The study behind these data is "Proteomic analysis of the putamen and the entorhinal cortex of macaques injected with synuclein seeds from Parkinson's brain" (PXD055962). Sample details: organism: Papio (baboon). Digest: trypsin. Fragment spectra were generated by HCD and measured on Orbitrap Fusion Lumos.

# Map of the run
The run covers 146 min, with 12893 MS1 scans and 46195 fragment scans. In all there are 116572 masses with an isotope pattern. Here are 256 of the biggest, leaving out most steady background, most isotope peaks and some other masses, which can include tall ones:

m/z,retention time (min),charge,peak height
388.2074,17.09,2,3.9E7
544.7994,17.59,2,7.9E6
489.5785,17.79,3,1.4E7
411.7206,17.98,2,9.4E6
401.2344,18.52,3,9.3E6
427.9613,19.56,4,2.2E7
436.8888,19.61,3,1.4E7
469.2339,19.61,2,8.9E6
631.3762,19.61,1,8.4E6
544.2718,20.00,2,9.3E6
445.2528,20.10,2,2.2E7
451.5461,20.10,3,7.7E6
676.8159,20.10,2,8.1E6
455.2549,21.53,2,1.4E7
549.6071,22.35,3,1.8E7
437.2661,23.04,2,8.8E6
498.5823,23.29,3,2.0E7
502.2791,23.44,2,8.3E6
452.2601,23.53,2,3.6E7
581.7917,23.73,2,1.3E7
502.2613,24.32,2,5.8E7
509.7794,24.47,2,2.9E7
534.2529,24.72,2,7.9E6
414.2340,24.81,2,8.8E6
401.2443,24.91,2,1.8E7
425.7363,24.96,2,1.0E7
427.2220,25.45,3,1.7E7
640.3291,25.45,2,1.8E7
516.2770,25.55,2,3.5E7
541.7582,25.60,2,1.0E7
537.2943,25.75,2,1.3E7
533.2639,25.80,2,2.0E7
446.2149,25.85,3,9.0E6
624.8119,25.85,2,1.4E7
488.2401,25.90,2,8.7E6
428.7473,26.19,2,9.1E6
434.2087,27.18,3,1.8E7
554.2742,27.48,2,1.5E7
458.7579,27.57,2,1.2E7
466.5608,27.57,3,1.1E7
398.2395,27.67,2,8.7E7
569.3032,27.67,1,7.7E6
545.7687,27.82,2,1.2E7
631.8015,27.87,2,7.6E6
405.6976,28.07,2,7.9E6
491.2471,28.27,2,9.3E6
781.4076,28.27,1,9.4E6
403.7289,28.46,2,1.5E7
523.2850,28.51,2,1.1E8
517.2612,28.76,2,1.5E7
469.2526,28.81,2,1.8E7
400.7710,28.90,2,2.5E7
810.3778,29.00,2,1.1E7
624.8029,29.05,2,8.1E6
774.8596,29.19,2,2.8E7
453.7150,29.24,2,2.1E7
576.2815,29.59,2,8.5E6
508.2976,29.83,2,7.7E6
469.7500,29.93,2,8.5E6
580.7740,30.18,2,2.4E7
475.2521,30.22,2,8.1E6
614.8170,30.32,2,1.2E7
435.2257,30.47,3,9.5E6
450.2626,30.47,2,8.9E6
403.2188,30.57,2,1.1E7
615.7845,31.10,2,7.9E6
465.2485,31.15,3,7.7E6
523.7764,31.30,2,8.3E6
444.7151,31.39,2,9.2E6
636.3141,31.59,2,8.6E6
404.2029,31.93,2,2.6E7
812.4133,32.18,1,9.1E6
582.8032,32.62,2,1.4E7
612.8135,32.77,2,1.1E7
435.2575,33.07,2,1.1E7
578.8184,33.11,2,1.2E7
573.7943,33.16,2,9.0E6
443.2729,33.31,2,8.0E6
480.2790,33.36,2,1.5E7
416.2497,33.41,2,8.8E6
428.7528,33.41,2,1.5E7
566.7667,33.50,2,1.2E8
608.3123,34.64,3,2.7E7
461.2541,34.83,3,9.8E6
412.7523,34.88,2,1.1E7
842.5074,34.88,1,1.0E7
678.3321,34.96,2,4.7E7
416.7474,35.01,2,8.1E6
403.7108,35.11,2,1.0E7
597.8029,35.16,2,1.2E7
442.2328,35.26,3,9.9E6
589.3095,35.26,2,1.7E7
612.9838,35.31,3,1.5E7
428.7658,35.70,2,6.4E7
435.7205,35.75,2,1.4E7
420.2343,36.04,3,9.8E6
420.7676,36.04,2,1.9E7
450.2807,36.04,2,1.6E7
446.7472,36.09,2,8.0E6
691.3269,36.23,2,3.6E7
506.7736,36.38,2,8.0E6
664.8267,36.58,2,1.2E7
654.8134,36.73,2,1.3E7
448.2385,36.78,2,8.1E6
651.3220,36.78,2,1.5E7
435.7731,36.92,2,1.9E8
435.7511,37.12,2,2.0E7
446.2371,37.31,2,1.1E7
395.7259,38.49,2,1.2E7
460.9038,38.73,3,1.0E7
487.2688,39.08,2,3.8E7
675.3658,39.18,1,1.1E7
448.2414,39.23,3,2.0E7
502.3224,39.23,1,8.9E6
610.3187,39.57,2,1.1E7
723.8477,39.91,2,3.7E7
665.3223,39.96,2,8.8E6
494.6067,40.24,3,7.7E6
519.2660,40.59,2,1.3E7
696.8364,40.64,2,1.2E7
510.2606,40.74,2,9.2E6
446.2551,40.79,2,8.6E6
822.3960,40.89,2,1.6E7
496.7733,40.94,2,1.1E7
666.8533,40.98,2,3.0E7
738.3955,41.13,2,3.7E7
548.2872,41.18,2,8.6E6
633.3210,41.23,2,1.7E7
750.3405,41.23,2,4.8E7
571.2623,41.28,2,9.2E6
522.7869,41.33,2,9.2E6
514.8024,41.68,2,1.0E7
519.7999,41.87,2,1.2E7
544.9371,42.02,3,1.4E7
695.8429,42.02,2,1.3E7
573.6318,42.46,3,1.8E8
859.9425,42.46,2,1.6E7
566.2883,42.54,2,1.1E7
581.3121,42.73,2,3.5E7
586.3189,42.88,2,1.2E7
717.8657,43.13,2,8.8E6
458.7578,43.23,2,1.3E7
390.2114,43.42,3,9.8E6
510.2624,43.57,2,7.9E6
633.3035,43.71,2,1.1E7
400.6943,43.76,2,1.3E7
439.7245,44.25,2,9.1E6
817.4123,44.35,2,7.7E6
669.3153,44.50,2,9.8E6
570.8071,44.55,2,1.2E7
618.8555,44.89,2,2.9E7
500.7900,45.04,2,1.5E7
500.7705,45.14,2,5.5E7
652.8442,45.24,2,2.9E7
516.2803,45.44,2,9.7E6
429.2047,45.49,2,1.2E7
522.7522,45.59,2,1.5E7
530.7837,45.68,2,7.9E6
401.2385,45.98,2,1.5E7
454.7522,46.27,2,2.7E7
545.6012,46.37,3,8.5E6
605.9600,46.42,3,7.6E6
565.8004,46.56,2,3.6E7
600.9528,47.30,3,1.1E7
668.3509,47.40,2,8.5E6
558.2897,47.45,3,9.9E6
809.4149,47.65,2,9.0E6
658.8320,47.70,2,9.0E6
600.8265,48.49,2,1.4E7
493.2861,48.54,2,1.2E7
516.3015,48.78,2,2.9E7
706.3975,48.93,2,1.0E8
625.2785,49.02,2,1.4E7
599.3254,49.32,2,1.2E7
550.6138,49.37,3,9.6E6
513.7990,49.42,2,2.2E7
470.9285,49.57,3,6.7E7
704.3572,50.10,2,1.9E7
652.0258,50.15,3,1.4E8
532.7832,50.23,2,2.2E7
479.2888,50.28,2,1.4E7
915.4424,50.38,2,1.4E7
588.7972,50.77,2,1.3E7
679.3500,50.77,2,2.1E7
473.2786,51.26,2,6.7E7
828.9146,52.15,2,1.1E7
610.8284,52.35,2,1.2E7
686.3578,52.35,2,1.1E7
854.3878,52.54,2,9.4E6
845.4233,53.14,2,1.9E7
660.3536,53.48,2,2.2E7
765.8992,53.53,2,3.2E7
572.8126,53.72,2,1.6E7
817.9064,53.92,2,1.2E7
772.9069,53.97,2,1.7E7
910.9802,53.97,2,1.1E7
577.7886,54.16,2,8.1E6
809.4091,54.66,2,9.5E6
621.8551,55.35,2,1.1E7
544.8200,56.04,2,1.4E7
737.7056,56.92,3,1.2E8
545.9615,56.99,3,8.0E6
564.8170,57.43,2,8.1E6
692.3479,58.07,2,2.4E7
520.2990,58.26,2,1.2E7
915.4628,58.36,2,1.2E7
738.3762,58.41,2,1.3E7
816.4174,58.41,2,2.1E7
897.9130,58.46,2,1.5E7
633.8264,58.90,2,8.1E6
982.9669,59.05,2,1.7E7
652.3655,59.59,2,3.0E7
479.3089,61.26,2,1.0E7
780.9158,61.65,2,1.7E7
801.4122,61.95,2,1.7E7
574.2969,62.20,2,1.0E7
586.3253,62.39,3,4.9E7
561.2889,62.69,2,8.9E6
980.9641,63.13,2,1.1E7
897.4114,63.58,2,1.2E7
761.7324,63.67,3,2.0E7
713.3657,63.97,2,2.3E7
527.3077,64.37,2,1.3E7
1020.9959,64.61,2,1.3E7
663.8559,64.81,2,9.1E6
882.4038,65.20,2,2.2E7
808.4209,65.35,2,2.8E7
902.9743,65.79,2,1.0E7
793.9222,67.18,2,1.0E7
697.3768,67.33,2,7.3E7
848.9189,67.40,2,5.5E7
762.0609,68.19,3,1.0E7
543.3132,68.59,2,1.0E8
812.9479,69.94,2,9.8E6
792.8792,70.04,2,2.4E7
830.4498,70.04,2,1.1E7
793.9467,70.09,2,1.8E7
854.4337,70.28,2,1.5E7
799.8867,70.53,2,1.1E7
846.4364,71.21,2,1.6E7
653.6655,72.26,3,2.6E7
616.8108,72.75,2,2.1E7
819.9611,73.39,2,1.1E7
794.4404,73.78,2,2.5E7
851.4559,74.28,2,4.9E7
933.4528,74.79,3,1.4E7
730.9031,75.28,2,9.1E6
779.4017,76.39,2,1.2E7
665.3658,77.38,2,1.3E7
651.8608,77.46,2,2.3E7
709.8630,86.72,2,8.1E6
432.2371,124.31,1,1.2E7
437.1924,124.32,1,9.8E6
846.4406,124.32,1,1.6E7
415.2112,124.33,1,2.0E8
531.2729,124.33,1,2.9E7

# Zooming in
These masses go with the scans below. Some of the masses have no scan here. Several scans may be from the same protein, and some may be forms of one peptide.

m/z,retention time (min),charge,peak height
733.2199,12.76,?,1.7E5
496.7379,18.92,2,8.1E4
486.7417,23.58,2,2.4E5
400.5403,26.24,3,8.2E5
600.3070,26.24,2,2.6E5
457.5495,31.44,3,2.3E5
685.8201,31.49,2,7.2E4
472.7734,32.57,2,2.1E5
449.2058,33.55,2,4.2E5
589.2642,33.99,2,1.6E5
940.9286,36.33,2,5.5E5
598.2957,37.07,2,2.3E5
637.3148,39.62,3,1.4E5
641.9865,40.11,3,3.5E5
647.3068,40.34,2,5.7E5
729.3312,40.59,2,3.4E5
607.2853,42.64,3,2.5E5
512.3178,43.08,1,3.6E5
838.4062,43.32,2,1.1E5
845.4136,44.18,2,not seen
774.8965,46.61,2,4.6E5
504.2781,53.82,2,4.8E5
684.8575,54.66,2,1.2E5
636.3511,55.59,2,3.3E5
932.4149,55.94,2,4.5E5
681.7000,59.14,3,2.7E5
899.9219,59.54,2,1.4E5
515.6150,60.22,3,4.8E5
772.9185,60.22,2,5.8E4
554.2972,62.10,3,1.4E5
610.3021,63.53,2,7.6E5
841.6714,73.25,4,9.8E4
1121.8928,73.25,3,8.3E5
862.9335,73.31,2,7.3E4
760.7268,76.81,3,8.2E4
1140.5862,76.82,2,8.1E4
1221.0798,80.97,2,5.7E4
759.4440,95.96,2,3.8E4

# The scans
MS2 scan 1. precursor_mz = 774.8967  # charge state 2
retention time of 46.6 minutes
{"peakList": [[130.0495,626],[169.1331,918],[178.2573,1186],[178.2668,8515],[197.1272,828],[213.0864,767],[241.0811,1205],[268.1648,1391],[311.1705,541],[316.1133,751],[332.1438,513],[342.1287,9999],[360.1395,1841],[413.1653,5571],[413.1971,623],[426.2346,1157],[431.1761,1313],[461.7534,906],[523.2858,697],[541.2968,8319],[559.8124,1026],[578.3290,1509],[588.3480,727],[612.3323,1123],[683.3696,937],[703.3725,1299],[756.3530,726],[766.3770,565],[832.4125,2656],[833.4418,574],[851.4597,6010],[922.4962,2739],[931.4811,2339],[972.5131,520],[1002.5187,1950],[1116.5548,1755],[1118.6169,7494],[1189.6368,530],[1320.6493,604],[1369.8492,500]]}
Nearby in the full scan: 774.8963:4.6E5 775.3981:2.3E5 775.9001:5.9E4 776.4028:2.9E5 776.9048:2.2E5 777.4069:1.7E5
ID: [Acetyl]-SETAPVAPAAAPPAEK
Posterior probability: 99%
Competing matches: none
Ion assignments: 342.1287 b(3)-18, 541.2968 y(5), 1118.6169 y(12), 851.4597 y(9), 413.1653 b(4)-18, 922.4962 y(10), 360.1395 b(3), 268.1648 int. APV, 431.1761 b(4), 241.0811 b(2)-18, 426.2346 y(9)^2+, 612.3323 y(6), 559.8124 y(12)^2+, 683.3696 y(7), 169.1331 int. PV-28, 461.7534 y(10)^2+, 197.1272 int. PV, 523.2858 y(5)-18, 130.0495 b(1), 833.4418 y(9)-18, 766.3770 precursor-17^2+, 311.1705 int. APAA, 332.1438 a(3)

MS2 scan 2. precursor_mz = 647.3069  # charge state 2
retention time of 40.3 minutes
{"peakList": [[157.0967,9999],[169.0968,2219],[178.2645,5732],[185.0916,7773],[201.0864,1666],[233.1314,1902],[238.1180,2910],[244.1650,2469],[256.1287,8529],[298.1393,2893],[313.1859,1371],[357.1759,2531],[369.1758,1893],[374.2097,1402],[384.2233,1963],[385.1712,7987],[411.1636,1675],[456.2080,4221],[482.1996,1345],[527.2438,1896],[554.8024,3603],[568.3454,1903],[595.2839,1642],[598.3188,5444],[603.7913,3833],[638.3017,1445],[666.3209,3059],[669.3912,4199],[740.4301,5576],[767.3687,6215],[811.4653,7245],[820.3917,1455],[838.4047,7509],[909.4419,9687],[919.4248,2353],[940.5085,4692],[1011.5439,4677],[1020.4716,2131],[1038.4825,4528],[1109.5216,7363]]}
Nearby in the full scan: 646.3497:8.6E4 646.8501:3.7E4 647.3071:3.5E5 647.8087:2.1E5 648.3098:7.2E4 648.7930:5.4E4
ID: SPAEAATALAS[Phospho]PK
Posterior probability: 98%
Competing matches: none
Ion assignments: 157.0967 a(2), 909.4419 y(9), 256.1287 b(3), 385.1712 b(4), 185.0916 b(2), 838.4047 y(8), 1109.5216 y(11), 811.4653 y(9)-98, 767.3687 y(7), 740.4301 y(8)-98, 598.3188 precursor-98^2+, 940.5085 y(10)-98, 1011.5439 y(11)-98, 1038.4825 y(10), 456.2080 b(5), 669.3912 y(7)-98, 603.7913 y(12)^2+, 554.8024 y(12)-98^2+, 666.3209 y(6), 238.1180 b(3)-18, 298.1393 int. PAE, 357.1759 a(4), 244.1650 y(2), 169.0968 int. PA, 1020.4716 y(10)-18, 384.2233 y(4)-98, 568.3454 y(6)-98, 527.2438 b(6), 369.1758 int. PAEA, 411.1636 y(3), 201.0864 int. AE, 595.2839 y(5), 820.3917 y(8)-18, 638.3017 precursor-18^2+, 313.1859 y(3)-98, 482.1996 y(4)

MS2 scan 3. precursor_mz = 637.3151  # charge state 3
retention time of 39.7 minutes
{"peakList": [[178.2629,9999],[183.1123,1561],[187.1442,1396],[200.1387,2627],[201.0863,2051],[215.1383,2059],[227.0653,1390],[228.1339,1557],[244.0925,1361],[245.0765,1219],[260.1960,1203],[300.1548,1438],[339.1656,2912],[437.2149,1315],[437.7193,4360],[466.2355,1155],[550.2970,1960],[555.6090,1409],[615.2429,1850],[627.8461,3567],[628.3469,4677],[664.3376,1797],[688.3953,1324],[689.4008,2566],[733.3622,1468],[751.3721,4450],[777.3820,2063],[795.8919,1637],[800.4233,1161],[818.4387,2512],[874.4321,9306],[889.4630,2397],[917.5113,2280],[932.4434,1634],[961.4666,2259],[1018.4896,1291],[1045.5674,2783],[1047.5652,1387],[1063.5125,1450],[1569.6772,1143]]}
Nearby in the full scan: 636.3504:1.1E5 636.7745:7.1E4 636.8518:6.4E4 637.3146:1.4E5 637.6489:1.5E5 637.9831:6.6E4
ID: LDHALNSPTSPC[Carbamidomethyl]EEVIK
Posterior probability: 99%
Competing matches: none
Ion assignments: 874.4321 y(7), 751.3721 b(7), 437.7193 y(7)^2+, 961.4666 y(8), 777.3820 y(6), 550.2970 b(5), 615.2429 int. PC[Carbamidomethyl]EEV, 664.3376 b(6), 932.4434 b(9)-17, 733.3622 b(7)-18, 437.2149 b(4), 1018.4896 b(10)-18, 260.1960 y(2), 466.2355 b(9)-18^2+

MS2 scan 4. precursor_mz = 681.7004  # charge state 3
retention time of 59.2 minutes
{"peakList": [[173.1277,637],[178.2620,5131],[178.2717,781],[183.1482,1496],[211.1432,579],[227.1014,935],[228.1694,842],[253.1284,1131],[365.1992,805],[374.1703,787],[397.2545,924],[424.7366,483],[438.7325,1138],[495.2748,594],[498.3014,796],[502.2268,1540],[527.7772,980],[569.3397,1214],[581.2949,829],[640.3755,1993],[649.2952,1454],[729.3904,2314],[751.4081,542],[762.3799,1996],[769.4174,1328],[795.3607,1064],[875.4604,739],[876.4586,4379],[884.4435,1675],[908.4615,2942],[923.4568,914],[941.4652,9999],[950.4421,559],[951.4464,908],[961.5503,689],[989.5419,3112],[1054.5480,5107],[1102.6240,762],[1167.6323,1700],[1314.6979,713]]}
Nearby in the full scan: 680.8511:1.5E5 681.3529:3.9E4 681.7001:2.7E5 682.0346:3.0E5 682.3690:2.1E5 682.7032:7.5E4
ID: KVPEFQFLIGDEAATHLK
Posterior probability: 99%
Competing matches: none
Ion assignments: 941.4652 y(9), 1054.5480 y(10), 876.4586 b(7), 989.5419 b(8), 908.4615 y(16)^2+, 729.3904 b(6), 762.3799 int. PEFQFL, 640.3755 y(6), 1167.6323 y(11), 884.4435 y(8), 502.2268 int. PEFQ, 649.2952 int. PEFQF, 769.4174 y(7), 569.3397 y(5), 438.7325 b(7)^2+, 527.7772 y(10)^2+, 227.1014 int. PE, 397.2545 y(3), 923.4568 y(9)-18, 228.1694 b(2), 365.1992 b(6)^2+, 498.3014 y(4), 374.1703 int. PEF, 1102.6240 b(9), 1314.6979 y(12), 961.5503 a(8), 495.2748 b(8)^2+, 211.1432 b(2)-17, 751.4081 y(7)-18

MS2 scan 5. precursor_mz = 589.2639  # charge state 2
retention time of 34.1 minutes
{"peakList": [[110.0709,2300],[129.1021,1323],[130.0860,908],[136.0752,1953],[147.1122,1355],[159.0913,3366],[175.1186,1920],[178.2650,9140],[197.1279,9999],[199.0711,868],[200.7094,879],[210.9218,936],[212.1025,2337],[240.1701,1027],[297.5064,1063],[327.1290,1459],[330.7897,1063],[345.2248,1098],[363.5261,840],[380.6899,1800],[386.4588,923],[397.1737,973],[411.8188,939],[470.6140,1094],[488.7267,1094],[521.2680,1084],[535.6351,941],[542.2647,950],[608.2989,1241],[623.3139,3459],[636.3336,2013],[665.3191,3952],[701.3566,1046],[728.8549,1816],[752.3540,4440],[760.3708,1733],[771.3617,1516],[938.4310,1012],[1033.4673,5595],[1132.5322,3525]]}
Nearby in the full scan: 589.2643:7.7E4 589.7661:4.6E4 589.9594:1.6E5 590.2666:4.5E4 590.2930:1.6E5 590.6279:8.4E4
ID: [Gln->pyro-Glu]-QQWSGSGTTSR
Posterior probability: 99%
Competing matches: none
Ion assignments: 752.3540 y(8), 665.3191 y(7), 159.0913 imm. W, 212.1025 a(2), 175.1186 y(1), 608.2989 y(6), 521.2680 y(5), 938.4310 y(9)

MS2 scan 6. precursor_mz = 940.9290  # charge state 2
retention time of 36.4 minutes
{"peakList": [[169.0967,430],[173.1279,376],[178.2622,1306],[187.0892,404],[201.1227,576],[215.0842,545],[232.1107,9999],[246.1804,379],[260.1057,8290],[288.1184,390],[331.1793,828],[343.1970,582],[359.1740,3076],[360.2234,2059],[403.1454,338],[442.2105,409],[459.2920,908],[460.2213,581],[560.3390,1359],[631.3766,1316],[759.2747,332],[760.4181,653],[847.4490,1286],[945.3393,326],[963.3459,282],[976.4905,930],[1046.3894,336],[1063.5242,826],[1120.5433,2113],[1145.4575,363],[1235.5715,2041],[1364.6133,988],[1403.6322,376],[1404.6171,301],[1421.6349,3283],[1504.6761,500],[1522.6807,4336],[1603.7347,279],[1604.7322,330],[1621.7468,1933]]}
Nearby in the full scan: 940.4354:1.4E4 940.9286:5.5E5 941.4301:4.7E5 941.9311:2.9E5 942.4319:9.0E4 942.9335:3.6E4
ID: C[Carbamidomethyl]VVTGEDGSESEATVNVK
Posterior probability: 99%
Competing matches: none
Ion assignments: 232.1107 a(2), 260.1057 b(2), 1522.6807 y(15), 1421.6349 y(14), 359.1740 b(3), 1120.5433 y(11), 360.2234 y(3), 1235.5715 y(12), 1621.7468 y(16), 560.3390 y(5), 631.3766 y(6), 847.4490 y(8), 1364.6133 y(13), 976.4905 y(9), 459.2920 y(4), 331.1793 a(3), 1063.5242 y(10), 760.4181 y(7), 343.1970 y(3)-17, 460.2213 b(4), 201.1227 int. VT, 1504.6761 y(15)-18, 442.2105 b(4)-18, 288.1184 int. TGE, 246.1804 y(2), 173.1279 int. VT-28, 1403.6322 y(14)-18, 403.1454 int. TGED, 1604.7322 y(16)-17, 1404.6171 y(14)-17, 1603.7347 y(16)-18

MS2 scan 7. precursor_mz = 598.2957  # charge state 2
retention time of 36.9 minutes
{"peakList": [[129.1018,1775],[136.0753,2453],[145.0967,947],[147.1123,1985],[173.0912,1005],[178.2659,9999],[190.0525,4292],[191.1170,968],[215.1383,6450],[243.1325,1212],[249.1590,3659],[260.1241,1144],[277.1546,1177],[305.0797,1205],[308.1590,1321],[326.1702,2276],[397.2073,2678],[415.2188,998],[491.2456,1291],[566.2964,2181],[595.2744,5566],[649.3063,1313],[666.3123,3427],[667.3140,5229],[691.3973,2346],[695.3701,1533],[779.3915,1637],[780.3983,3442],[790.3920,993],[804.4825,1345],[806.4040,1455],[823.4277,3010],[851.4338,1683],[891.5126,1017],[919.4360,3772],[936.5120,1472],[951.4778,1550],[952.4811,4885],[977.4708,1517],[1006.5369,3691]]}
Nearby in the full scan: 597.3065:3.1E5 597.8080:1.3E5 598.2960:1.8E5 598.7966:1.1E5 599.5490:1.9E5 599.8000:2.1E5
ID: [Acetyl]-M[Oxidation]DSLSDTLKK
Posterior probability: 99%
Competing matches: none
Ion assignments: 190.0525 b(1), 1006.5369 y(9), 691.3973 y(6), 566.2964 precursor-64^2+, 147.1123 y(1), 129.1018 y(1)-18, 804.4825 y(7), 305.0797 b(2), 891.5126 y(8)
Probable co-eluting peptide: TGTLQFNTVSK (2+), giving 260.1241 b(3), 695.3701 y(6), 823.4277 y(7), 936.5120 y(8)

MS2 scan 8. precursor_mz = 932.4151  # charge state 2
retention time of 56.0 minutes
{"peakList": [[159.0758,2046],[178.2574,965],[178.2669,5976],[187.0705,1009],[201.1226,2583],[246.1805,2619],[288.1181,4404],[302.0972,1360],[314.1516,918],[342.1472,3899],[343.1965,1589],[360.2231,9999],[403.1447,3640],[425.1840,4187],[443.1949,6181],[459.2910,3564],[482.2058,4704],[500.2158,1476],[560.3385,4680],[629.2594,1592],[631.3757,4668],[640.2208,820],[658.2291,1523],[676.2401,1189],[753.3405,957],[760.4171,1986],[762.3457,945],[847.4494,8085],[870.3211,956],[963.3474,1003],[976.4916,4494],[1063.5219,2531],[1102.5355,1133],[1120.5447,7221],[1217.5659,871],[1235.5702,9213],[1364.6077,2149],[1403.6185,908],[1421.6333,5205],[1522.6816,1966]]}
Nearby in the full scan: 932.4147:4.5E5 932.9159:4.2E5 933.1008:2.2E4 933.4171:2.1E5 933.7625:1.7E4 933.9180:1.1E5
Against scan 6, the neutral mass is about 17.03 Da lighter. The peaks in common include scan 6's y(8), y(9), y(10), y(11), y(12), y(13), y(14) and y(15). Moved by the same mass: that scan's b(3) to 342.1472, b(4) to 443.1949.
ID: C[Pyro-carbamidomethyl]VVTGEDGSESEATVNVK
Posterior probability: 70%
Competing matches: none
Ion assignments: 360.2231 y(3), 1235.5702 y(12), 847.4494 y(8), 1120.5447 y(11), 443.1949 b(4), 1421.6333 y(14), 482.2058 b(5)-18, 560.3385 y(5), 631.3757 y(6), 976.4916 y(9), 288.1181 int. TGE, 425.1840 b(4)-18, 342.1472 b(3), 403.1447 int. TGED, 459.2910 y(4), 246.1805 y(2), 201.1226 int. VT, 1063.5219 y(10), 1364.6077 y(13), 159.0758 int. TG, 760.4171 y(7), 1522.6816 y(15), 629.2594 b(6), 343.1965 y(3)-17, 500.2158 b(5), 302.0972 int. GED, 1102.5355 y(11)-18, 187.0705 int. GE, 870.3211 b(9)-18, 314.1516 a(3), 1403.6185 y(14)-18, 1217.5659 y(12)-18

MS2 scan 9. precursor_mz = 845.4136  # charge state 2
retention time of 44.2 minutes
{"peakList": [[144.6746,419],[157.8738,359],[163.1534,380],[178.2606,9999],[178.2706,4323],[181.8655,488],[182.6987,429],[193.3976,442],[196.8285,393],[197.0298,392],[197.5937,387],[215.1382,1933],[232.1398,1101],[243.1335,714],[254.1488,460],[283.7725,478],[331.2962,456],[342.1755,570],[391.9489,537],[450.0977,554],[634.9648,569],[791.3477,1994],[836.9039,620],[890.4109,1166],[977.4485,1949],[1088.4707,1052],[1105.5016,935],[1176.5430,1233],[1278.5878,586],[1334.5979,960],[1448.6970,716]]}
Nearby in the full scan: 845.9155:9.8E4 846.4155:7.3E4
ID: no reliable match

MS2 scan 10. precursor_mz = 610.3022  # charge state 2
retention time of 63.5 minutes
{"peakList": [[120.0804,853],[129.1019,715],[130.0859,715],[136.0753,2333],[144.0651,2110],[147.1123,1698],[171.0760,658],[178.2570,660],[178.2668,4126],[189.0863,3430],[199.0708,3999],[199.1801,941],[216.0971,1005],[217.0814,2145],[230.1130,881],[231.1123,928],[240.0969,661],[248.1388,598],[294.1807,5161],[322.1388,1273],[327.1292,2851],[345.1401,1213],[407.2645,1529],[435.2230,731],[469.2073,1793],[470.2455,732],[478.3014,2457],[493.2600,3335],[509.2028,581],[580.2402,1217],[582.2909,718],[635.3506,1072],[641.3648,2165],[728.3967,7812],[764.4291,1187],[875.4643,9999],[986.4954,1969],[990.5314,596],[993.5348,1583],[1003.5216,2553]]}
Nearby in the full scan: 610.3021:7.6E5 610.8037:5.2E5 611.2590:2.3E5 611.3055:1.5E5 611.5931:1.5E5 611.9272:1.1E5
ID: DTQFSYAIFK
Posterior probability: 99%
Competing matches: none
Ion assignments: 875.4643 y(7), 728.3967 y(6), 294.1807 y(2), 199.0708 b(2)-18, 189.0863 a(2), 493.2600 y(8)-18^2+, 327.1292 b(3)-18, 1003.5216 y(8), 478.3014 y(4), 136.0753 imm. Y, 641.3648 y(5), 217.0814 b(2), 986.4954 y(8)-17, 469.2073 int. FSYA, 147.1123 y(1), 407.2645 y(3), 322.1388 int. SYA, 345.1401 b(3), 230.1130 int. TQ, 120.0804 imm. F, 435.2230 int. SYAI, 129.1019 y(1)-18, 130.0859 y(1)-17

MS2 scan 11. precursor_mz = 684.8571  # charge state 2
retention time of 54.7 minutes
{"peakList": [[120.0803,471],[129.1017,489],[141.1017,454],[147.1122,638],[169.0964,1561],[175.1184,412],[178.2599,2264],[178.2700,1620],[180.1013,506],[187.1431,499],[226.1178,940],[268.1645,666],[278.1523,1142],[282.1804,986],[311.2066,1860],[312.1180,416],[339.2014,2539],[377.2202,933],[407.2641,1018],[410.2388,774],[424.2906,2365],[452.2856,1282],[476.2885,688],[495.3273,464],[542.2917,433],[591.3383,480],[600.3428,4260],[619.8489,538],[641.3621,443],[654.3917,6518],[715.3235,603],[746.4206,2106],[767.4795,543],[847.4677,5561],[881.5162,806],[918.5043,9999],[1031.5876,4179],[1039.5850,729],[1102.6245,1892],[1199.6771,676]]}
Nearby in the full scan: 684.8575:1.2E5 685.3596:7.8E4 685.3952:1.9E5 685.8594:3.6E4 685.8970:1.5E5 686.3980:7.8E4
ID: [Acetyl]-ASEGTNIPSPVVR
Posterior probability: 90%
Competing matches: none
Ion assignments: 654.3917 y(6), 881.5162 y(8), 1039.5850 y(10), 715.3235 b(7), 767.4795 y(7), 312.1180 b(3)-18, 175.1184 y(1)
Probable co-eluting peptide: LGPALATGNVVVMK (2+), giving 147.1122 y(1), 268.1645 b(3), 278.1523 y(2), 339.2014 b(4), 377.2202 y(3), 452.2856 b(5), 476.2885 y(4), 746.4206 y(7), 847.4677 y(8), 918.5043 y(9), 1031.5876 y(10), 1102.6245 y(11), 1199.6771 y(12)

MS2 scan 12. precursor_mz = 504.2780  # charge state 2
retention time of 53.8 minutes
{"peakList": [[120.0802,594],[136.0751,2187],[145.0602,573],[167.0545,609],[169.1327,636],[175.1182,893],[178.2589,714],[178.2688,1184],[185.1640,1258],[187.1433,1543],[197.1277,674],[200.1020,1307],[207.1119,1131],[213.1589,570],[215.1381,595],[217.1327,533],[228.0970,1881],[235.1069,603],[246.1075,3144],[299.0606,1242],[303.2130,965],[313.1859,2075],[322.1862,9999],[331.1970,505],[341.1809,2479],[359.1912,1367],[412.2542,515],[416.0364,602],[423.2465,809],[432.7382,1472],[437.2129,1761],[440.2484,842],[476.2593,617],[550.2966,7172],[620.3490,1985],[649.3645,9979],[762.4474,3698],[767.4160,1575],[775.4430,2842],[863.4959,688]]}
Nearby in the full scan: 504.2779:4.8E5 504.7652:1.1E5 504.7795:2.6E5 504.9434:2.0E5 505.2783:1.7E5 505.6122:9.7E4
ID: SGTLVIDFR
Posterior probability: 99%
Competing matches: none
Ion assignments: 322.1862 y(2), 649.3645 y(5), 550.2966 y(4), 762.4474 y(6), 246.1075 b(3), 341.1809 b(4)-18, 228.0970 b(3)-18, 437.2129 y(3), 187.1433 int. TL-28, 359.1912 b(4), 185.1640 int. LV-28, 175.1182 y(1), 440.2484 b(5)-18, 423.2465 y(7)-18^2+, 863.4959 y(7), 197.1277 int. TL-18, 215.1381 int. TL, 120.0802 imm. F, 145.0602 b(2), 213.1589 int. LV, 331.1970 a(4)

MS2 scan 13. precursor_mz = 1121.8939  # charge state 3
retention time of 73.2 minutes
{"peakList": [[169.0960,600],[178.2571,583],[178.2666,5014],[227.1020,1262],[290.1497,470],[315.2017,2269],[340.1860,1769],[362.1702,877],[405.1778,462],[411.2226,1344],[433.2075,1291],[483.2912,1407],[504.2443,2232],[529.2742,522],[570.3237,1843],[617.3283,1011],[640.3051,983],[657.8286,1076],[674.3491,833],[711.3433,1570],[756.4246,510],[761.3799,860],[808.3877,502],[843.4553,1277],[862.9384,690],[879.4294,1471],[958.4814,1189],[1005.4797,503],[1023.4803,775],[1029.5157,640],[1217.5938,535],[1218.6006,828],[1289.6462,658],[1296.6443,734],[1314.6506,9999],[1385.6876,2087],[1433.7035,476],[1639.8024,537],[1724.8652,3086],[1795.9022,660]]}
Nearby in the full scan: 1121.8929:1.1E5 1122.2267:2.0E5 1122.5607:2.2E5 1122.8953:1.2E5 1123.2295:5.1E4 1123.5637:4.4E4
ID: DVFAALGSPAPAAGASGQAPELAPSTADSSVSPAPAK
Posterior probability: 99%
Competing matches: none
Ion assignments: 1314.6506 y(14), 1724.8652 y(18), 315.2017 y(3), 504.2443 b(5), 1385.6876 y(15), 570.3237 y(6), 340.1860 int. PEL, 483.2912 y(5), 411.2226 int. APEL, 433.2075 b(4), 843.4553 y(9), 227.1020 int. PE, 958.4814 y(10), 657.8286 y(14)^2+, 617.3283 b(6), 362.1702 b(3), 761.3799 b(8), 674.3491 b(7), 1296.6443 b(15), 862.9384 y(18)^2+, 1795.9022 y(19), 1029.5157 y(11), 169.0960 int. PA, 1639.8024 b(19), 1217.5938 y(13), 756.4246 y(8), 290.1497 int. FAA

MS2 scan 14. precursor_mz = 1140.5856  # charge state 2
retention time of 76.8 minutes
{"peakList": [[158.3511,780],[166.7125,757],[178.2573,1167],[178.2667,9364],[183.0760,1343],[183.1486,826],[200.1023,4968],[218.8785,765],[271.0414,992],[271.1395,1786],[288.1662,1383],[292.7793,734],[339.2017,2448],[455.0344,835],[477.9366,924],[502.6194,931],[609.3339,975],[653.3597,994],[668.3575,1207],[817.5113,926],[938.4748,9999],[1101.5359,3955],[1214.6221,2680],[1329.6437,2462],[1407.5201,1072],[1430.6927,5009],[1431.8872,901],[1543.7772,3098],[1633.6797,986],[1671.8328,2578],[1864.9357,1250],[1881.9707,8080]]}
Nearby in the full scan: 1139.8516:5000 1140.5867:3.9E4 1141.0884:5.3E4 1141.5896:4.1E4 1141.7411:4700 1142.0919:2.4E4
ID: AQAQPIQLTDLYPGMTYTLR
Posterior probability: 99%
Competing matches: none
Ion assignments: 938.4748 y(8), 1881.9707 y(16), 1430.6927 y(12), 200.1023 b(2), 1101.5359 y(9), 1543.7772 y(13), 1214.6221 y(10), 1671.8328 y(14), 1329.6437 y(11), 339.2017 int. QPI, 271.1395 b(3), 183.0760 b(2)-17, 1864.9357 y(16)-17, 668.3575 int. PIQLTD, 653.3597 y(5), 609.3339 b(6)

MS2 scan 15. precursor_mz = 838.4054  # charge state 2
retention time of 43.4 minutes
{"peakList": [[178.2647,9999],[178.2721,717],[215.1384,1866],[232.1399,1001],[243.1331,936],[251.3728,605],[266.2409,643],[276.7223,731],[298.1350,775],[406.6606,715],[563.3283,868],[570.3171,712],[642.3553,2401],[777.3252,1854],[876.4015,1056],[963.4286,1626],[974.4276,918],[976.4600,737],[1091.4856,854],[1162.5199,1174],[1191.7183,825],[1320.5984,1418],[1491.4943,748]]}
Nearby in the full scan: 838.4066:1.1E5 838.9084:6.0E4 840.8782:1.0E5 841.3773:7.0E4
ID: EILGTAQSVGC[Carbamidomethyl]NVDGR
Posterior probability: 99%
Competing matches: none
Ion assignments: 215.1384 a(2), 777.3252 y(7), 963.4286 y(9), 1320.5984 y(13), 1162.5199 y(11), 876.4015 y(8), 232.1399 y(2), 243.1331 b(2), 1091.4856 y(10)

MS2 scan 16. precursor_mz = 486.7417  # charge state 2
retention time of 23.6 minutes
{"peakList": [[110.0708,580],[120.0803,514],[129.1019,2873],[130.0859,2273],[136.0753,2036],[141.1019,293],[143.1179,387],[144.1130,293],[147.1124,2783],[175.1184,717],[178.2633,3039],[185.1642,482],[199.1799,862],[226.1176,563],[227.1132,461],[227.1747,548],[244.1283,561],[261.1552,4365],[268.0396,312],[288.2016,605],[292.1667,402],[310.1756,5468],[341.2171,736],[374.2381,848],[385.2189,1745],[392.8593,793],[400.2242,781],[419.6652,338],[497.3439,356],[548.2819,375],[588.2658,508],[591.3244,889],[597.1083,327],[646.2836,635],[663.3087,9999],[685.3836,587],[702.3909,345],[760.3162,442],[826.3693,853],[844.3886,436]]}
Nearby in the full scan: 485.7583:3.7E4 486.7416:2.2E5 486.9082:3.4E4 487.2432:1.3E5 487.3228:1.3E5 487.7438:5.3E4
ID: RLDYDYK
Posterior probability: 95%
Competing matches: none
Ion assignments: 663.3087 b(5), 310.1756 y(2), 129.1019 y(1)-18, 147.1124 y(1), 130.0859 y(1)-17, 136.0753 imm. Y, 385.2189 b(3), 826.3693 b(6), 646.2836 b(5)-17, 588.2658 y(4), 292.1667 y(2)-18, 548.2819 b(4)

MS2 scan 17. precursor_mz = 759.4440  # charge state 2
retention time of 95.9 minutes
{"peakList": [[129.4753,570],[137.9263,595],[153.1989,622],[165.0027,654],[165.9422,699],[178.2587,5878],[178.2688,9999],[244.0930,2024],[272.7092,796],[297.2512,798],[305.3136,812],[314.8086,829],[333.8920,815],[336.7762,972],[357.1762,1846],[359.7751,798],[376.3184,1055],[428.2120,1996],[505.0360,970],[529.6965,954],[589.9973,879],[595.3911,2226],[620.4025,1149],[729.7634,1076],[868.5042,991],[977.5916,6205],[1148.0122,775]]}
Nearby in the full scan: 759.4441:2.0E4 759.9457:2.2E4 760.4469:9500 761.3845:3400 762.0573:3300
ID: DQLALPWVPPLLR
Posterior probability: 90%
Competing matches: none
Ion assignments: 977.5916 y(8), 595.3911 y(5), 244.0930 b(2), 428.2120 b(4), 357.1762 b(3)

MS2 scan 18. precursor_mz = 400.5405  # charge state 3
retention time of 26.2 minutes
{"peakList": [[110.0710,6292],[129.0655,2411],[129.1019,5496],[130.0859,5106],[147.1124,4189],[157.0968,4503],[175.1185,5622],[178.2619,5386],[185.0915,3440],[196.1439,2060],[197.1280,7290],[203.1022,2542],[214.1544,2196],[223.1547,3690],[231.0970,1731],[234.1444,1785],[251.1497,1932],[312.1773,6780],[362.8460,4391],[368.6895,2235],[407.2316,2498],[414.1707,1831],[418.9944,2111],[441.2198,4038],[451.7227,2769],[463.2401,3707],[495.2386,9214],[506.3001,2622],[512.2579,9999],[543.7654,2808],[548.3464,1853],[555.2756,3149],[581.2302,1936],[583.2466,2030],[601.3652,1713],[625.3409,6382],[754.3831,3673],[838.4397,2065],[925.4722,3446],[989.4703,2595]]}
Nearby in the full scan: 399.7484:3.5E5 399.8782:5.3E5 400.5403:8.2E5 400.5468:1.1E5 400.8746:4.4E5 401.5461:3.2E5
ID: LPSGSDHVM[Oxidation]LK
Posterior probability: 99%
Competing matches: none
Ion assignments: 495.2386 y(9)^2+, 110.0710 imm. H, 129.1019 y(1)-18, 130.0859 y(1)-17, 362.8460 y(10)^3+, 147.1124 y(1), 463.2401 y(9)-64^2+, 925.4722 y(9)-64, 543.7654 y(10)^2+, 451.7227 y(8)^2+, 506.3001 y(4), 989.4703 y(9), 407.2316 y(3), 838.4397 y(8)-64, 581.2302 int. PSGSDH

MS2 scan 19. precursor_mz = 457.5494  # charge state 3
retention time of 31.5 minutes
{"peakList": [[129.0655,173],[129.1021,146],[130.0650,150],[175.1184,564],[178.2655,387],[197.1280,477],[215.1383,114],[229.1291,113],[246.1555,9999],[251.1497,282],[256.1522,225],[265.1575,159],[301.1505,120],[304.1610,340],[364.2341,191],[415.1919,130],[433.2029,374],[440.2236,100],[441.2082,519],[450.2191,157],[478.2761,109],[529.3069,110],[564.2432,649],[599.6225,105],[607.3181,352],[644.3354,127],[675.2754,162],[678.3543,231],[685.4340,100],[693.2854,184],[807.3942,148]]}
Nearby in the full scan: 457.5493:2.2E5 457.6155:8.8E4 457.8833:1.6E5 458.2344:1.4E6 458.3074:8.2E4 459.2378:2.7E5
ID: LHLGGEAEMEER
Posterior probability: 99%
Competing matches: none
Ion assignments: 564.2432 y(4), 175.1184 y(1), 433.2029 y(3), 607.3181 b(6), 304.1610 y(2), 251.1497 b(2), 678.3543 b(7), 364.2341 b(3), 693.2854 y(5), 675.2754 y(5)-18, 807.3942 b(8), 415.1919 y(3)-18, 478.2761 b(5)

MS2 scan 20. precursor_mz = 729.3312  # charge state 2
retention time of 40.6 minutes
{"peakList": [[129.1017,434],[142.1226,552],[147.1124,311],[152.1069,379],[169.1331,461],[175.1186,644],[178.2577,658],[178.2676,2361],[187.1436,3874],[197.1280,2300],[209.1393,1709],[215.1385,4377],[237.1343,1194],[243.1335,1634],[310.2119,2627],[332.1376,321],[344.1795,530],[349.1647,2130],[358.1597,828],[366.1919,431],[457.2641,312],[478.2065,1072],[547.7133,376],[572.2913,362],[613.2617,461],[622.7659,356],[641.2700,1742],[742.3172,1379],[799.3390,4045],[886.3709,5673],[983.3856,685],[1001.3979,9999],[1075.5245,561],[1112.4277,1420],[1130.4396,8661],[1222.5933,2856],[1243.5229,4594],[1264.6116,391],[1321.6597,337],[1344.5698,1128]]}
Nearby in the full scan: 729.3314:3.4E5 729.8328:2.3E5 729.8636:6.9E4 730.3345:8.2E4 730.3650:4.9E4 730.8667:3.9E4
ID: LTLEDSGTYEC[Propionamide]R
Posterior probability: 90%
Competing matches: none
Ion assignments: 1001.3979 y(8), 1130.4396 y(9), 886.3709 y(7), 1243.5229 y(10), 215.1385 b(2), 799.3390 y(6), 187.1436 a(2), 310.2119 b(3)-18, 197.1280 b(2)-18, 349.1647 y(2), 641.2700 y(4), 243.1335 int. LE, 1112.4277 y(9)-18, 742.3172 y(5), 1344.5698 y(11), 478.2065 y(3), 358.1597 int. LED, 983.3856 y(8)-18, 175.1186 y(1), 344.1795 int. TLE, 613.2617 y(10)-18^2+, 572.2913 b(5), 332.1376 y(2)-17, 457.2641 b(4)

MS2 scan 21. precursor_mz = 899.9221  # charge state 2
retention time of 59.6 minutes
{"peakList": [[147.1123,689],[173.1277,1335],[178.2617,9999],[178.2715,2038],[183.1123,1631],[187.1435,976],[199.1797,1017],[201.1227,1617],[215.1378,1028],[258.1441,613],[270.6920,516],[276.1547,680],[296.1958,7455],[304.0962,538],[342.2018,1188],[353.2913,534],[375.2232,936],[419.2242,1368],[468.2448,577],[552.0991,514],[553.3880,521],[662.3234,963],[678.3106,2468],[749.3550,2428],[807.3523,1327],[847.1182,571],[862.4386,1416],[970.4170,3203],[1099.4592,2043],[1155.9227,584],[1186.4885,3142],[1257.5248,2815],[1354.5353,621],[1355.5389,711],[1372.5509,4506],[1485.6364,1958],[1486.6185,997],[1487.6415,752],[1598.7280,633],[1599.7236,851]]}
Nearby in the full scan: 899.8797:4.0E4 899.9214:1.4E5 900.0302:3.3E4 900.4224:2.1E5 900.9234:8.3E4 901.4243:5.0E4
ID: VTLLDASEYEC[Carbamidomethyl]E[Methyl]VEK
Posterior probability: 90%
Competing matches: none
Ion assignments: 296.1958 b(3)-18, 1372.5509 y(11), 970.4170 y(7), 1186.4885 y(9), 1257.5248 y(10), 678.3106 y(5), 1099.4592 y(8), 1485.6364 y(12), 183.1123 b(2)-18, 201.1227 b(2), 173.1277 a(2), 807.3523 y(6), 342.2018 int. LLD, 215.1378 int. TL, 187.1435 int. TL-28, 375.2232 y(3), 1599.7236 y(13) isotope, 1355.5389 y(11)-18 isotope, 147.1123 y(1), 276.1547 y(2), 1598.7280 y(13), 1354.5353 y(11)-18, 258.1441 y(2)-18, 304.0962 int. C[Carbamidomethyl]E[Methyl]

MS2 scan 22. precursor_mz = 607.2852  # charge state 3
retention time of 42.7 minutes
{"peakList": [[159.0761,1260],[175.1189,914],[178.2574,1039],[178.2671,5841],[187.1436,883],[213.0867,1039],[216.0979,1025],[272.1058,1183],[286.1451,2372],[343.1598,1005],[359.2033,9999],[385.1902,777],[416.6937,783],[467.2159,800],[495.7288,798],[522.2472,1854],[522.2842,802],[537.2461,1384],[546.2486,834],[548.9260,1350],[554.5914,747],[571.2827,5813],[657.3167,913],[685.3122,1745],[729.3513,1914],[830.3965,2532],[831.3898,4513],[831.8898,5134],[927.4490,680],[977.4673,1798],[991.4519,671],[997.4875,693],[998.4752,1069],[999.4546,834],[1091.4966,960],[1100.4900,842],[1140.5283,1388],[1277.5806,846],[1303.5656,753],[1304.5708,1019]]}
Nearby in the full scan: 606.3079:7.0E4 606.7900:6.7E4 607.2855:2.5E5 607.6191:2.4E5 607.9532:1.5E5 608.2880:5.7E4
ID: SAPC[Propionamide]IHYFTGTPDPSR
Posterior probability: 70%
Competing matches: none
Ion assignments: 359.2033 y(3), 571.2827 y(5), 831.8898 y(14)^2+ isotope, 831.3898 y(14)^2+, 830.3965 y(8), 286.1451 y(5)^2+, 729.3513 y(7), 522.2472 y(13)^3+, 977.4673 y(9), 685.3122 int. PC[Propionamide]IHY, 1140.5283 y(10), 537.2461 b(9)-18^2+, 159.0761 b(2), 272.1058 int. PC[Propionamide], 213.0867 int. PD, 1091.4966 b(9), 175.1189 y(1), 1277.5806 y(11), 546.2486 b(9)^2+, 495.7288 b(8)^2+, 385.1902 int. PC[Propionamide]I, 554.5914 y(14)^3+

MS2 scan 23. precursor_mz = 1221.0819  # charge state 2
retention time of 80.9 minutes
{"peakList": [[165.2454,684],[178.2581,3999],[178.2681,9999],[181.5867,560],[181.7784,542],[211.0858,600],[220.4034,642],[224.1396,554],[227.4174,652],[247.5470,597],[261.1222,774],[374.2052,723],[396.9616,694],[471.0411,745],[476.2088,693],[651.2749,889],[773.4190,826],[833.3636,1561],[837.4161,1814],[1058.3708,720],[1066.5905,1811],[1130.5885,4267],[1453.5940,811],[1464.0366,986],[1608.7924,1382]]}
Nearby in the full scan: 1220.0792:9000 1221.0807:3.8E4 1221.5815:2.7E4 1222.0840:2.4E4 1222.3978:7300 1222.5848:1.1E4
ID: SQEDPYLSIYDPPVPDFAIM[Oxidation]K
Posterior probability: 60%
Competing matches: none
Ion assignments: 1130.5885 y(10), 837.4161 y(7), 1066.5905 y(10)-64, 833.3636 b(7), 1608.7924 y(14), 773.4190 y(7)-64, 374.2052 int. PYL

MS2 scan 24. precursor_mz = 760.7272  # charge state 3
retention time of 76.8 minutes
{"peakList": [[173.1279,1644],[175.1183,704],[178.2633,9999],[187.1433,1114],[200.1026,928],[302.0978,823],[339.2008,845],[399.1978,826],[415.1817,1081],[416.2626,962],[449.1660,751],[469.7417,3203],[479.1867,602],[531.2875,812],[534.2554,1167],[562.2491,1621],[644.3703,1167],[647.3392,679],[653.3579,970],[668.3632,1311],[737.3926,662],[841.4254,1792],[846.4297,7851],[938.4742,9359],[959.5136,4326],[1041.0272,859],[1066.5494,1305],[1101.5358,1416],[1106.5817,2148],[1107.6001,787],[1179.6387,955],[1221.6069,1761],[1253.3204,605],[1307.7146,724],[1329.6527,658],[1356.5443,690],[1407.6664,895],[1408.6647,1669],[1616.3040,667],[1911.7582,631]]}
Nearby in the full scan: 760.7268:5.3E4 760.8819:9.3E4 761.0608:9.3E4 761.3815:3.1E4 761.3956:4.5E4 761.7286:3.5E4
The same neutral mass as scan 14, at another charge and at about the same time. Recurring here: scan 14's b(2), y(5), y(8), y(9) and y(11).
ID: AQAQPIQLTDLYPGMTYTLR
Posterior probability: 99%
Competing matches: none
Ion assignments: 938.4742 y(8), 469.7417 y(8)^2+, 841.4254 y(7), 1101.5358 y(9), 668.3632 int. PIQLTD, 1066.5494 b(10), 653.3579 y(5), 1179.6387 b(11), 200.1026 b(2), 339.2008 int. QPI, 399.1978 b(4), 175.1183 y(1), 737.3926 b(7), 1329.6527 y(11)
Probable co-eluting peptide: IGEDFISDLDQLR (2+), giving 415.1817 b(4), 416.2626 y(3), 531.2875 y(4), 562.2491 b(5), 644.3703 y(5), 846.4297 y(7), 959.5136 y(8), 1106.5817 y(9), 1221.6069 y(10), 1407.6664 y(12)

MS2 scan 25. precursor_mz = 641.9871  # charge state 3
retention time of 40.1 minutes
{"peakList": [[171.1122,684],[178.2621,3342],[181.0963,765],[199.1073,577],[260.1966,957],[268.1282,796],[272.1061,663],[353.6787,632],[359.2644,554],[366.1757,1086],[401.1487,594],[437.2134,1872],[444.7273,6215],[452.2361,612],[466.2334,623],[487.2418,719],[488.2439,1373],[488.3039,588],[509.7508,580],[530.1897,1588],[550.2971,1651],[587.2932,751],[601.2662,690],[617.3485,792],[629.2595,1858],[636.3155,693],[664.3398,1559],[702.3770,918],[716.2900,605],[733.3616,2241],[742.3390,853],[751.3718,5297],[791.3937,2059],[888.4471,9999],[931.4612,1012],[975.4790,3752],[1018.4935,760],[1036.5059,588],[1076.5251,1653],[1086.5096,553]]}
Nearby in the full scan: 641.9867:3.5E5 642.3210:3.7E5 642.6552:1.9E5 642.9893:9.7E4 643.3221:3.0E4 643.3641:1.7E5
Compared with scan 3, this peptide measures about 14.02 Da heavier. The peaks in common include scan 3's b(4), b(5), b(6), b(7) and y(2). Moved by the same mass, divided by the ion's charge: that scan's y(6) to 791.3937, y(7) to 888.4471, y(7)^2+ to 444.7273, y(8) to 975.4790.
ID: LDHALNSPTSPC[Propionamide]EEVIK
Posterior probability: 90%
Competing matches: none
Ion assignments: 888.4471 y(7), 444.7273 y(7)^2+, 751.3718 b(7), 975.4790 y(8), 733.3616 b(7)-18, 791.3937 y(6), 437.2134 b(4), 629.2595 int. PC[Propionamide]EEV, 1076.5251 y(9), 550.2971 b(5), 530.1897 int. PC[Propionamide]EE, 664.3398 b(6), 488.2439 y(8)^2+, 366.1757 b(3), 931.4612 b(9)-18, 260.1966 y(2), 742.3390 int. PC[Propionamide]EEVI, 617.3485 y(5), 181.0963 int. PT-18, 1018.4935 b(10)-18, 587.2932 y(10)^2+, 636.3155 precursor-17^3+, 171.1122 int. PT-28, 272.1061 int. PC[Propionamide], 466.2334 b(9)-18^2+, 401.1487 int. PC[Propionamide]E, 1036.5059 b(10), 488.3039 y(4), 509.7508 b(10)-18^2+, 199.1073 int. PT, 359.2644 y(3)

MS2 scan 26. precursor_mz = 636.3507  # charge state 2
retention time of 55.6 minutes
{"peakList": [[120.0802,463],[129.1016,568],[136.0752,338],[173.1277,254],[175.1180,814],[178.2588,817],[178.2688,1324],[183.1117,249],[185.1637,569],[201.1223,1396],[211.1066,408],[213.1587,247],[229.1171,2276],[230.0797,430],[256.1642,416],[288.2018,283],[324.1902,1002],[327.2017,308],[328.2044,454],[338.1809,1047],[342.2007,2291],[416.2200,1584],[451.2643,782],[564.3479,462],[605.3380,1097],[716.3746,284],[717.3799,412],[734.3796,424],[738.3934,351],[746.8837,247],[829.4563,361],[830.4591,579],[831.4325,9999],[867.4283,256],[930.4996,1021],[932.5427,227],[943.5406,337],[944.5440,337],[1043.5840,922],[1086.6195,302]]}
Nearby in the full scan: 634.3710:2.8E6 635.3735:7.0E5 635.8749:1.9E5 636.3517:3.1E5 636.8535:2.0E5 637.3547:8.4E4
ID: EVLVPEGPLYR
Posterior probability: 99%
Competing matches: none
Ion assignments: 831.4325 y(7), 342.2007 b(3), 229.1171 b(2), 416.2200 y(7)^2+, 201.1223 a(2), 605.3380 y(5), 338.1809 y(2), 930.4996 y(8), 324.1902 b(3)-18, 1043.5840 y(9), 175.1180 y(1), 451.2643 y(3), 185.1637 int. VL-28, 734.3796 y(6), 211.1066 b(2)-18, 136.0752 imm. Y, 716.3746 y(6)-18, 213.1587 int. VL

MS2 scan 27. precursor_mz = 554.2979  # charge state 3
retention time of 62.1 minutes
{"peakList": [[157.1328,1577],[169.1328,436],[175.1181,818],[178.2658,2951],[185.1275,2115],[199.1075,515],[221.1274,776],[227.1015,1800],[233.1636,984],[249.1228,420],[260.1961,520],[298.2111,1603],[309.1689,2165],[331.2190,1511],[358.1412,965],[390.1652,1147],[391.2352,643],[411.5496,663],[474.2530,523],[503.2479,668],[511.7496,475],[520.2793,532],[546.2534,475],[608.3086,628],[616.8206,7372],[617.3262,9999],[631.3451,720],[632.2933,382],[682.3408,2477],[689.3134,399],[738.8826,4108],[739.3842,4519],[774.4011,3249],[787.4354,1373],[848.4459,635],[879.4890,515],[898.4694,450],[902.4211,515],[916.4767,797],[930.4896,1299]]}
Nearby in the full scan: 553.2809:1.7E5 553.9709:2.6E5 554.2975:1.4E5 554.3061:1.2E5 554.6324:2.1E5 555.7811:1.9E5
ID: IALMPLFQAETDRR
Posterior probability: 99%
Competing matches: none
Ion assignments: 616.8206 y(10)^2+, 739.3842 y(12)^2+ isotope, 738.8826 y(12)^2+, 774.4011 y(13)^2+, 682.3408 y(11)^2+, 185.1275 b(2), 298.2111 b(3), 157.1328 a(2), 331.2190 y(2), 175.1181 y(1), 608.3086 y(10)-17^2+, 511.7496 y(8)^2+
Probable co-eluting peptide: LKPEYLEGLPEMLK (3+), giving 260.1961 y(2), 391.2352 y(3), 520.2793 y(4), 617.3262 y(5), 631.3451 b(5), 787.4354 y(7), 916.4767 y(8), 930.4896 b(8)

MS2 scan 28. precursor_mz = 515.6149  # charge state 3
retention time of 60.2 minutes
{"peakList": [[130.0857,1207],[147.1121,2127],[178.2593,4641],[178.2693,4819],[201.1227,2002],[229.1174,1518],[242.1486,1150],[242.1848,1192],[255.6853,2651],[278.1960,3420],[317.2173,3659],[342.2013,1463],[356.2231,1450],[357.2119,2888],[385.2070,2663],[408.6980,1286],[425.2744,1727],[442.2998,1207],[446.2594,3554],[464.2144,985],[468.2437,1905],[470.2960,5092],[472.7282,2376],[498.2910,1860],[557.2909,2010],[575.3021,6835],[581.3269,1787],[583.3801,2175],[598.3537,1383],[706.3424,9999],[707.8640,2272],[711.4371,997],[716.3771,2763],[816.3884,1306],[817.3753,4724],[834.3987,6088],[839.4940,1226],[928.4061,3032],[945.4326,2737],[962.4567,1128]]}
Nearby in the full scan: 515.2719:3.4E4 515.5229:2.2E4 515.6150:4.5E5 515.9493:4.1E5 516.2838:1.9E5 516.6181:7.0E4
ID: IKDLLQQMEEGLK
Posterior probability: 99%
Competing matches: none
Ion assignments: 706.3424 y(6), 575.3021 y(5), 834.3987 y(7), 470.2960 b(4), 817.3753 y(7)-17, 317.2173 y(3), 446.2594 y(4), 357.2119 b(3), 716.3771 y(12)^2+, 945.4326 y(8)-17, 472.7282 y(8)-18^2+, 707.8640 y(12)-17^2+, 583.3801 b(5), 147.1121 y(1), 557.2909 y(5)-18, 201.1227 int. DL-28, 229.1174 int. DL, 342.2013 int. DLL, 356.2231 b(6)^2+, 816.3884 y(7)-18, 408.6980 y(7)-18^2+, 839.4940 b(7), 442.2998 a(4), 130.0857 y(1)-17, 242.1848 b(2), 242.1486 int. LQ, 962.4567 y(8), 711.4371 b(6)

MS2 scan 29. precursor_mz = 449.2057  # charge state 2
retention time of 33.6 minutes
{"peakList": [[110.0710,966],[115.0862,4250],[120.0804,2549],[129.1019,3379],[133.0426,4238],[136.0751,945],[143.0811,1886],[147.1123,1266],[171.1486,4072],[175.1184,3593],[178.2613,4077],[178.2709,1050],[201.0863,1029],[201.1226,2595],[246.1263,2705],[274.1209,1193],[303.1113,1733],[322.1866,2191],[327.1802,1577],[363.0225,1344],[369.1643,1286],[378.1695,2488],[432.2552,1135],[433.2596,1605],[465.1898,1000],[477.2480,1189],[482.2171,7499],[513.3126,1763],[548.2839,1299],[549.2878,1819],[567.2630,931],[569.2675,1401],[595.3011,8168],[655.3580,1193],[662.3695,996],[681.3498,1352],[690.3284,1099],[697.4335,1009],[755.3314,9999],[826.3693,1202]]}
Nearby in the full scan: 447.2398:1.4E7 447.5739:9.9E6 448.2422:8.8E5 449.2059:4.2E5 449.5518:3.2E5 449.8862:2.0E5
ID: AAC[Carbamidomethyl]LC[Carbamidomethyl]FR
Posterior probability: 99%
Competing matches: none
Ion assignments: 755.3314 y(5), 595.3011 y(4), 482.2171 y(3), 115.0862 a(2), 133.0426 imm. C(cam), 175.1184 y(1), 246.1263 int. C[Carbamidomethyl]L-28, 120.0804 imm. F, 378.1695 y(5)^2+, 322.1866 y(2), 143.0811 b(2), 303.1113 b(3), 826.3693 y(6), 274.1209 int. C[Carbamidomethyl]L, 465.1898 y(3)-17

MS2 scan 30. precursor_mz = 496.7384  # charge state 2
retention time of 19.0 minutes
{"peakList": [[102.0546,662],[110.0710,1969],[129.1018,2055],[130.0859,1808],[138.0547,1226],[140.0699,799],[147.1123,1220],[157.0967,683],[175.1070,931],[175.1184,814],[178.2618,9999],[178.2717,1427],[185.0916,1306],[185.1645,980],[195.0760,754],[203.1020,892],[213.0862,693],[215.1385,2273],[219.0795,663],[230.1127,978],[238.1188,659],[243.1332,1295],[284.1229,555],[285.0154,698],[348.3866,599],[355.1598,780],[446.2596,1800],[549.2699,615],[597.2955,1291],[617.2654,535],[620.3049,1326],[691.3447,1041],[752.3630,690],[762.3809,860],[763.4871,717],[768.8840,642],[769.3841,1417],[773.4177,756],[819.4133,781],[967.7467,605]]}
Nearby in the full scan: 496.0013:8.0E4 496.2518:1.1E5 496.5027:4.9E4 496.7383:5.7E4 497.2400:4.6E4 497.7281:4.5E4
ID: ETAAAC[Propionamide]VEK
Posterior probability: 45%
Competing matches: none
Ion assignments: 129.1018 y(1)-18, 130.0859 y(1)-17, 620.3049 y(5), 147.1123 y(1), 691.3447 y(6), 203.1020 a(2), 762.3809 y(7), 355.1598 b(4)-18, 213.0862 b(2)-18, 102.0546 a(1), 549.2699 y(4), 284.1229 b(3)-18

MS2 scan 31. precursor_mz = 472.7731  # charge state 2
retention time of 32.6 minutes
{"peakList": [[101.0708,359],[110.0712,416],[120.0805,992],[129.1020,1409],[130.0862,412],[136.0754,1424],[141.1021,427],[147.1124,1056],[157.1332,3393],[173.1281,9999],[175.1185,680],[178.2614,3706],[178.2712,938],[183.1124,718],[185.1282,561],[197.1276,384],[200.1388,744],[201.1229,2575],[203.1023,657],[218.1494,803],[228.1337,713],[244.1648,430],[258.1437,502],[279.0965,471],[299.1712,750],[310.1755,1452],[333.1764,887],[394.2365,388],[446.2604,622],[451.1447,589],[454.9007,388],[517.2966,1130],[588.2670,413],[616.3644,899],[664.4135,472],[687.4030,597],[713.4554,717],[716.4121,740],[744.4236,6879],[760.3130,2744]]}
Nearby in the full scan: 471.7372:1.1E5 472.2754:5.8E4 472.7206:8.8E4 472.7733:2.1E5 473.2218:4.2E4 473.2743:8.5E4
ID: KEAVAAEVK
Posterior probability: 90%
Competing matches: none
Ion assignments: 129.1020 y(1)-18, 517.2966 y(5), 147.1124 y(1), 616.3644 y(6), 446.2604 y(4), 687.4030 y(7), 258.1437 b(2), 130.0862 y(1)-17

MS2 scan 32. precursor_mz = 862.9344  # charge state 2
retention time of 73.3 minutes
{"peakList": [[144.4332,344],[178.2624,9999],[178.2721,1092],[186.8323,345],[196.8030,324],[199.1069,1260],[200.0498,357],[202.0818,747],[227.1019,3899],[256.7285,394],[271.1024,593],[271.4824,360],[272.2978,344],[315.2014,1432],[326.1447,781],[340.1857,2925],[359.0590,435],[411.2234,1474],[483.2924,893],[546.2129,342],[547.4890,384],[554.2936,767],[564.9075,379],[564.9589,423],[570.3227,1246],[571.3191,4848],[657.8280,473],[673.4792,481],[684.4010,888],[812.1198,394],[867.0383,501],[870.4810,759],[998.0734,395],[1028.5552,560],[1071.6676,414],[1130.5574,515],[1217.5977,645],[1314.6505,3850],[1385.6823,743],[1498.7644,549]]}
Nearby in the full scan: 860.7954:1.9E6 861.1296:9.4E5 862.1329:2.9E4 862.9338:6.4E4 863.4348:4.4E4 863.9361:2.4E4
Compared with scan 13, this peptide measures about 1638.81 Da lighter. Recurring here: that scan's y(3), y(5), y(6), y(13), y(14), y(14)^2+ and y(15).
ID: PELAPSTADSSVSPAPAK
Posterior probability: 90%
Competing matches: none
Ion assignments: 227.1019 b(2), 1314.6505 y(14), 340.1857 b(3), 411.2234 b(4), 315.2014 y(3), 199.1069 a(2), 570.3227 y(6), 483.2924 y(5), 1385.6823 y(15), 1217.5977 y(13), 1498.7644 y(16), 1130.5574 y(12), 657.8280 y(14)^2+

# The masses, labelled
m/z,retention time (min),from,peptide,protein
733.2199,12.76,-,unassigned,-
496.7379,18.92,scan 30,ETAAAC[Propionamide]VEK (only a guess),"TSN, if the peptide is right"
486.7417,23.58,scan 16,RLDYDYK,SH3GL3
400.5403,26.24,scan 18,LPSGSDHVM[Oxidation]LK,NCAM1
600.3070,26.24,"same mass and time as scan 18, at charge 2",LPSGSDHVM[Oxidation]LK,NCAM1
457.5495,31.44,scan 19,LHLGGEAEMEER,LANCL2
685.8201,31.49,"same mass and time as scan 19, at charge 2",LHLGGEAEMEER,LANCL2
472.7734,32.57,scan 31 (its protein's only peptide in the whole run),KEAVAAEVK,HMGN5 (rests on one peptide)
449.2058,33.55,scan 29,AAC[Carbamidomethyl]LC[Carbamidomethyl]FR,diphosphoinositol-polyphosphate diphosphatase (A0A8I5NF64)
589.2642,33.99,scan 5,[Gln->pyro-Glu]-QQWSGSGTTSR,CD38
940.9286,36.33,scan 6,C[Carbamidomethyl]VVTGEDGSESEATVNVK,NCAM1
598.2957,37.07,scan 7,[Acetyl]-M[Oxidation]DSLSDTLKK,RAP1GDS1
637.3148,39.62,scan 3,LDHALNSPTSPC[Carbamidomethyl]EEVIK,PHYHIPL
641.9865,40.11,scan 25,LDHALNSPTSPC[Propionamide]EEVIK,PHYHIPL
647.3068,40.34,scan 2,SPAEAATALAS[Phospho]PK,NCAM1
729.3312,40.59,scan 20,LTLEDSGTYEC[Propionamide]R,NPTN
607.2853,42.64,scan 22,SAPC[Propionamide]IHYFTGTPDPSR (uncertain),"Secernin 1 (A0A096MSI2), if the peptide is right"
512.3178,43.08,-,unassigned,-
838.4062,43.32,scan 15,EILGTAQSVGC[Carbamidomethyl]NVDGR,Large ribosomal subunit protein uL11 (A0A096N7R0)
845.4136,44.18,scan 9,unassigned,-
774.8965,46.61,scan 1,[Acetyl]-SETAPVAPAAAPPAEK,a variant or close relative of H1-4
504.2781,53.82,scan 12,SGTLVIDFR,NFASC
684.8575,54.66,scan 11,[Acetyl]-ASEGTNIPSPVVR,TRIM2
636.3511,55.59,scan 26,EVLVPEGPLYR,IGSF8
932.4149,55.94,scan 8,C[Pyro-carbamidomethyl]VVTGEDGSESEATVNVK (uncertain),"NCAM1, if the peptide is right"
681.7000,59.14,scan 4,KVPEFQFLIGDEAATHLK,MPI
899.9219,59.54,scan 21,VTLLDASEYEC[Carbamidomethyl]E[Methyl]VEK,EPB41L1
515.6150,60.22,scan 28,IKDLLQQMEEGLK,LANCL2
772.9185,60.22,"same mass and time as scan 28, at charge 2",IKDLLQQMEEGLK,LANCL2
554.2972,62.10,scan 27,IALMPLFQAETDRR,NDUFA13
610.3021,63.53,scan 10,DTQFSYAIFK,IGSF8
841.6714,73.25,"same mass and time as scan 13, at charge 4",DVFAALGSPAPAAGASGQAPELAPSTADSSVSPAPAK,NCAM1
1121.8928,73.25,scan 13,DVFAALGSPAPAAGASGQAPELAPSTADSSVSPAPAK,NCAM1
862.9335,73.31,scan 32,PELAPSTADSSVSPAPAK,NCAM1
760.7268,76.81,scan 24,AQAQPIQLTDLYPGMTYTLR,NFASC
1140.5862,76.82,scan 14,AQAQPIQLTDLYPGMTYTLR,NFASC
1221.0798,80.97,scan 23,SQEDPYLSIYDPPVPDFAIM[Oxidation]K (uncertain),"MPI, if the peptide is right"
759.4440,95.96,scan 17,DQLALPWVPPLLR,CCDC22

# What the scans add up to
- Scans 2, 6, 13, 18 and 32: 5 peptides of Neural cell adhesion molecule 1 (NCAM1, A0A2I3NI70, Papio anubis). These scans cover residues 149-166, 719-729, 1064-1076 and 1110-1146 of its 1187 residues. Scan 8 may belong here too.
- Scans 10 and 26: 2 peptides of Immunoglobulin superfamily member 8 (IGSF8, A0A8I5N8E1, Papio anubis). These scans cover residues 32-42 and 86-95 of its 617 residues.
- Scans 12, 14 and 24: 2 peptides of Neurofascin (NFASC, A0A096N2T9, Papio anubis). These scans cover residues 198-206 and 1174-1193 of its 1357 residues.
- Scans 19 and 28: 2 peptides of LanC-like protein 2 (LANCL2, A0A096NW13, Papio anubis). These scans cover residues 11-22 and 81-93 of its 450 residues.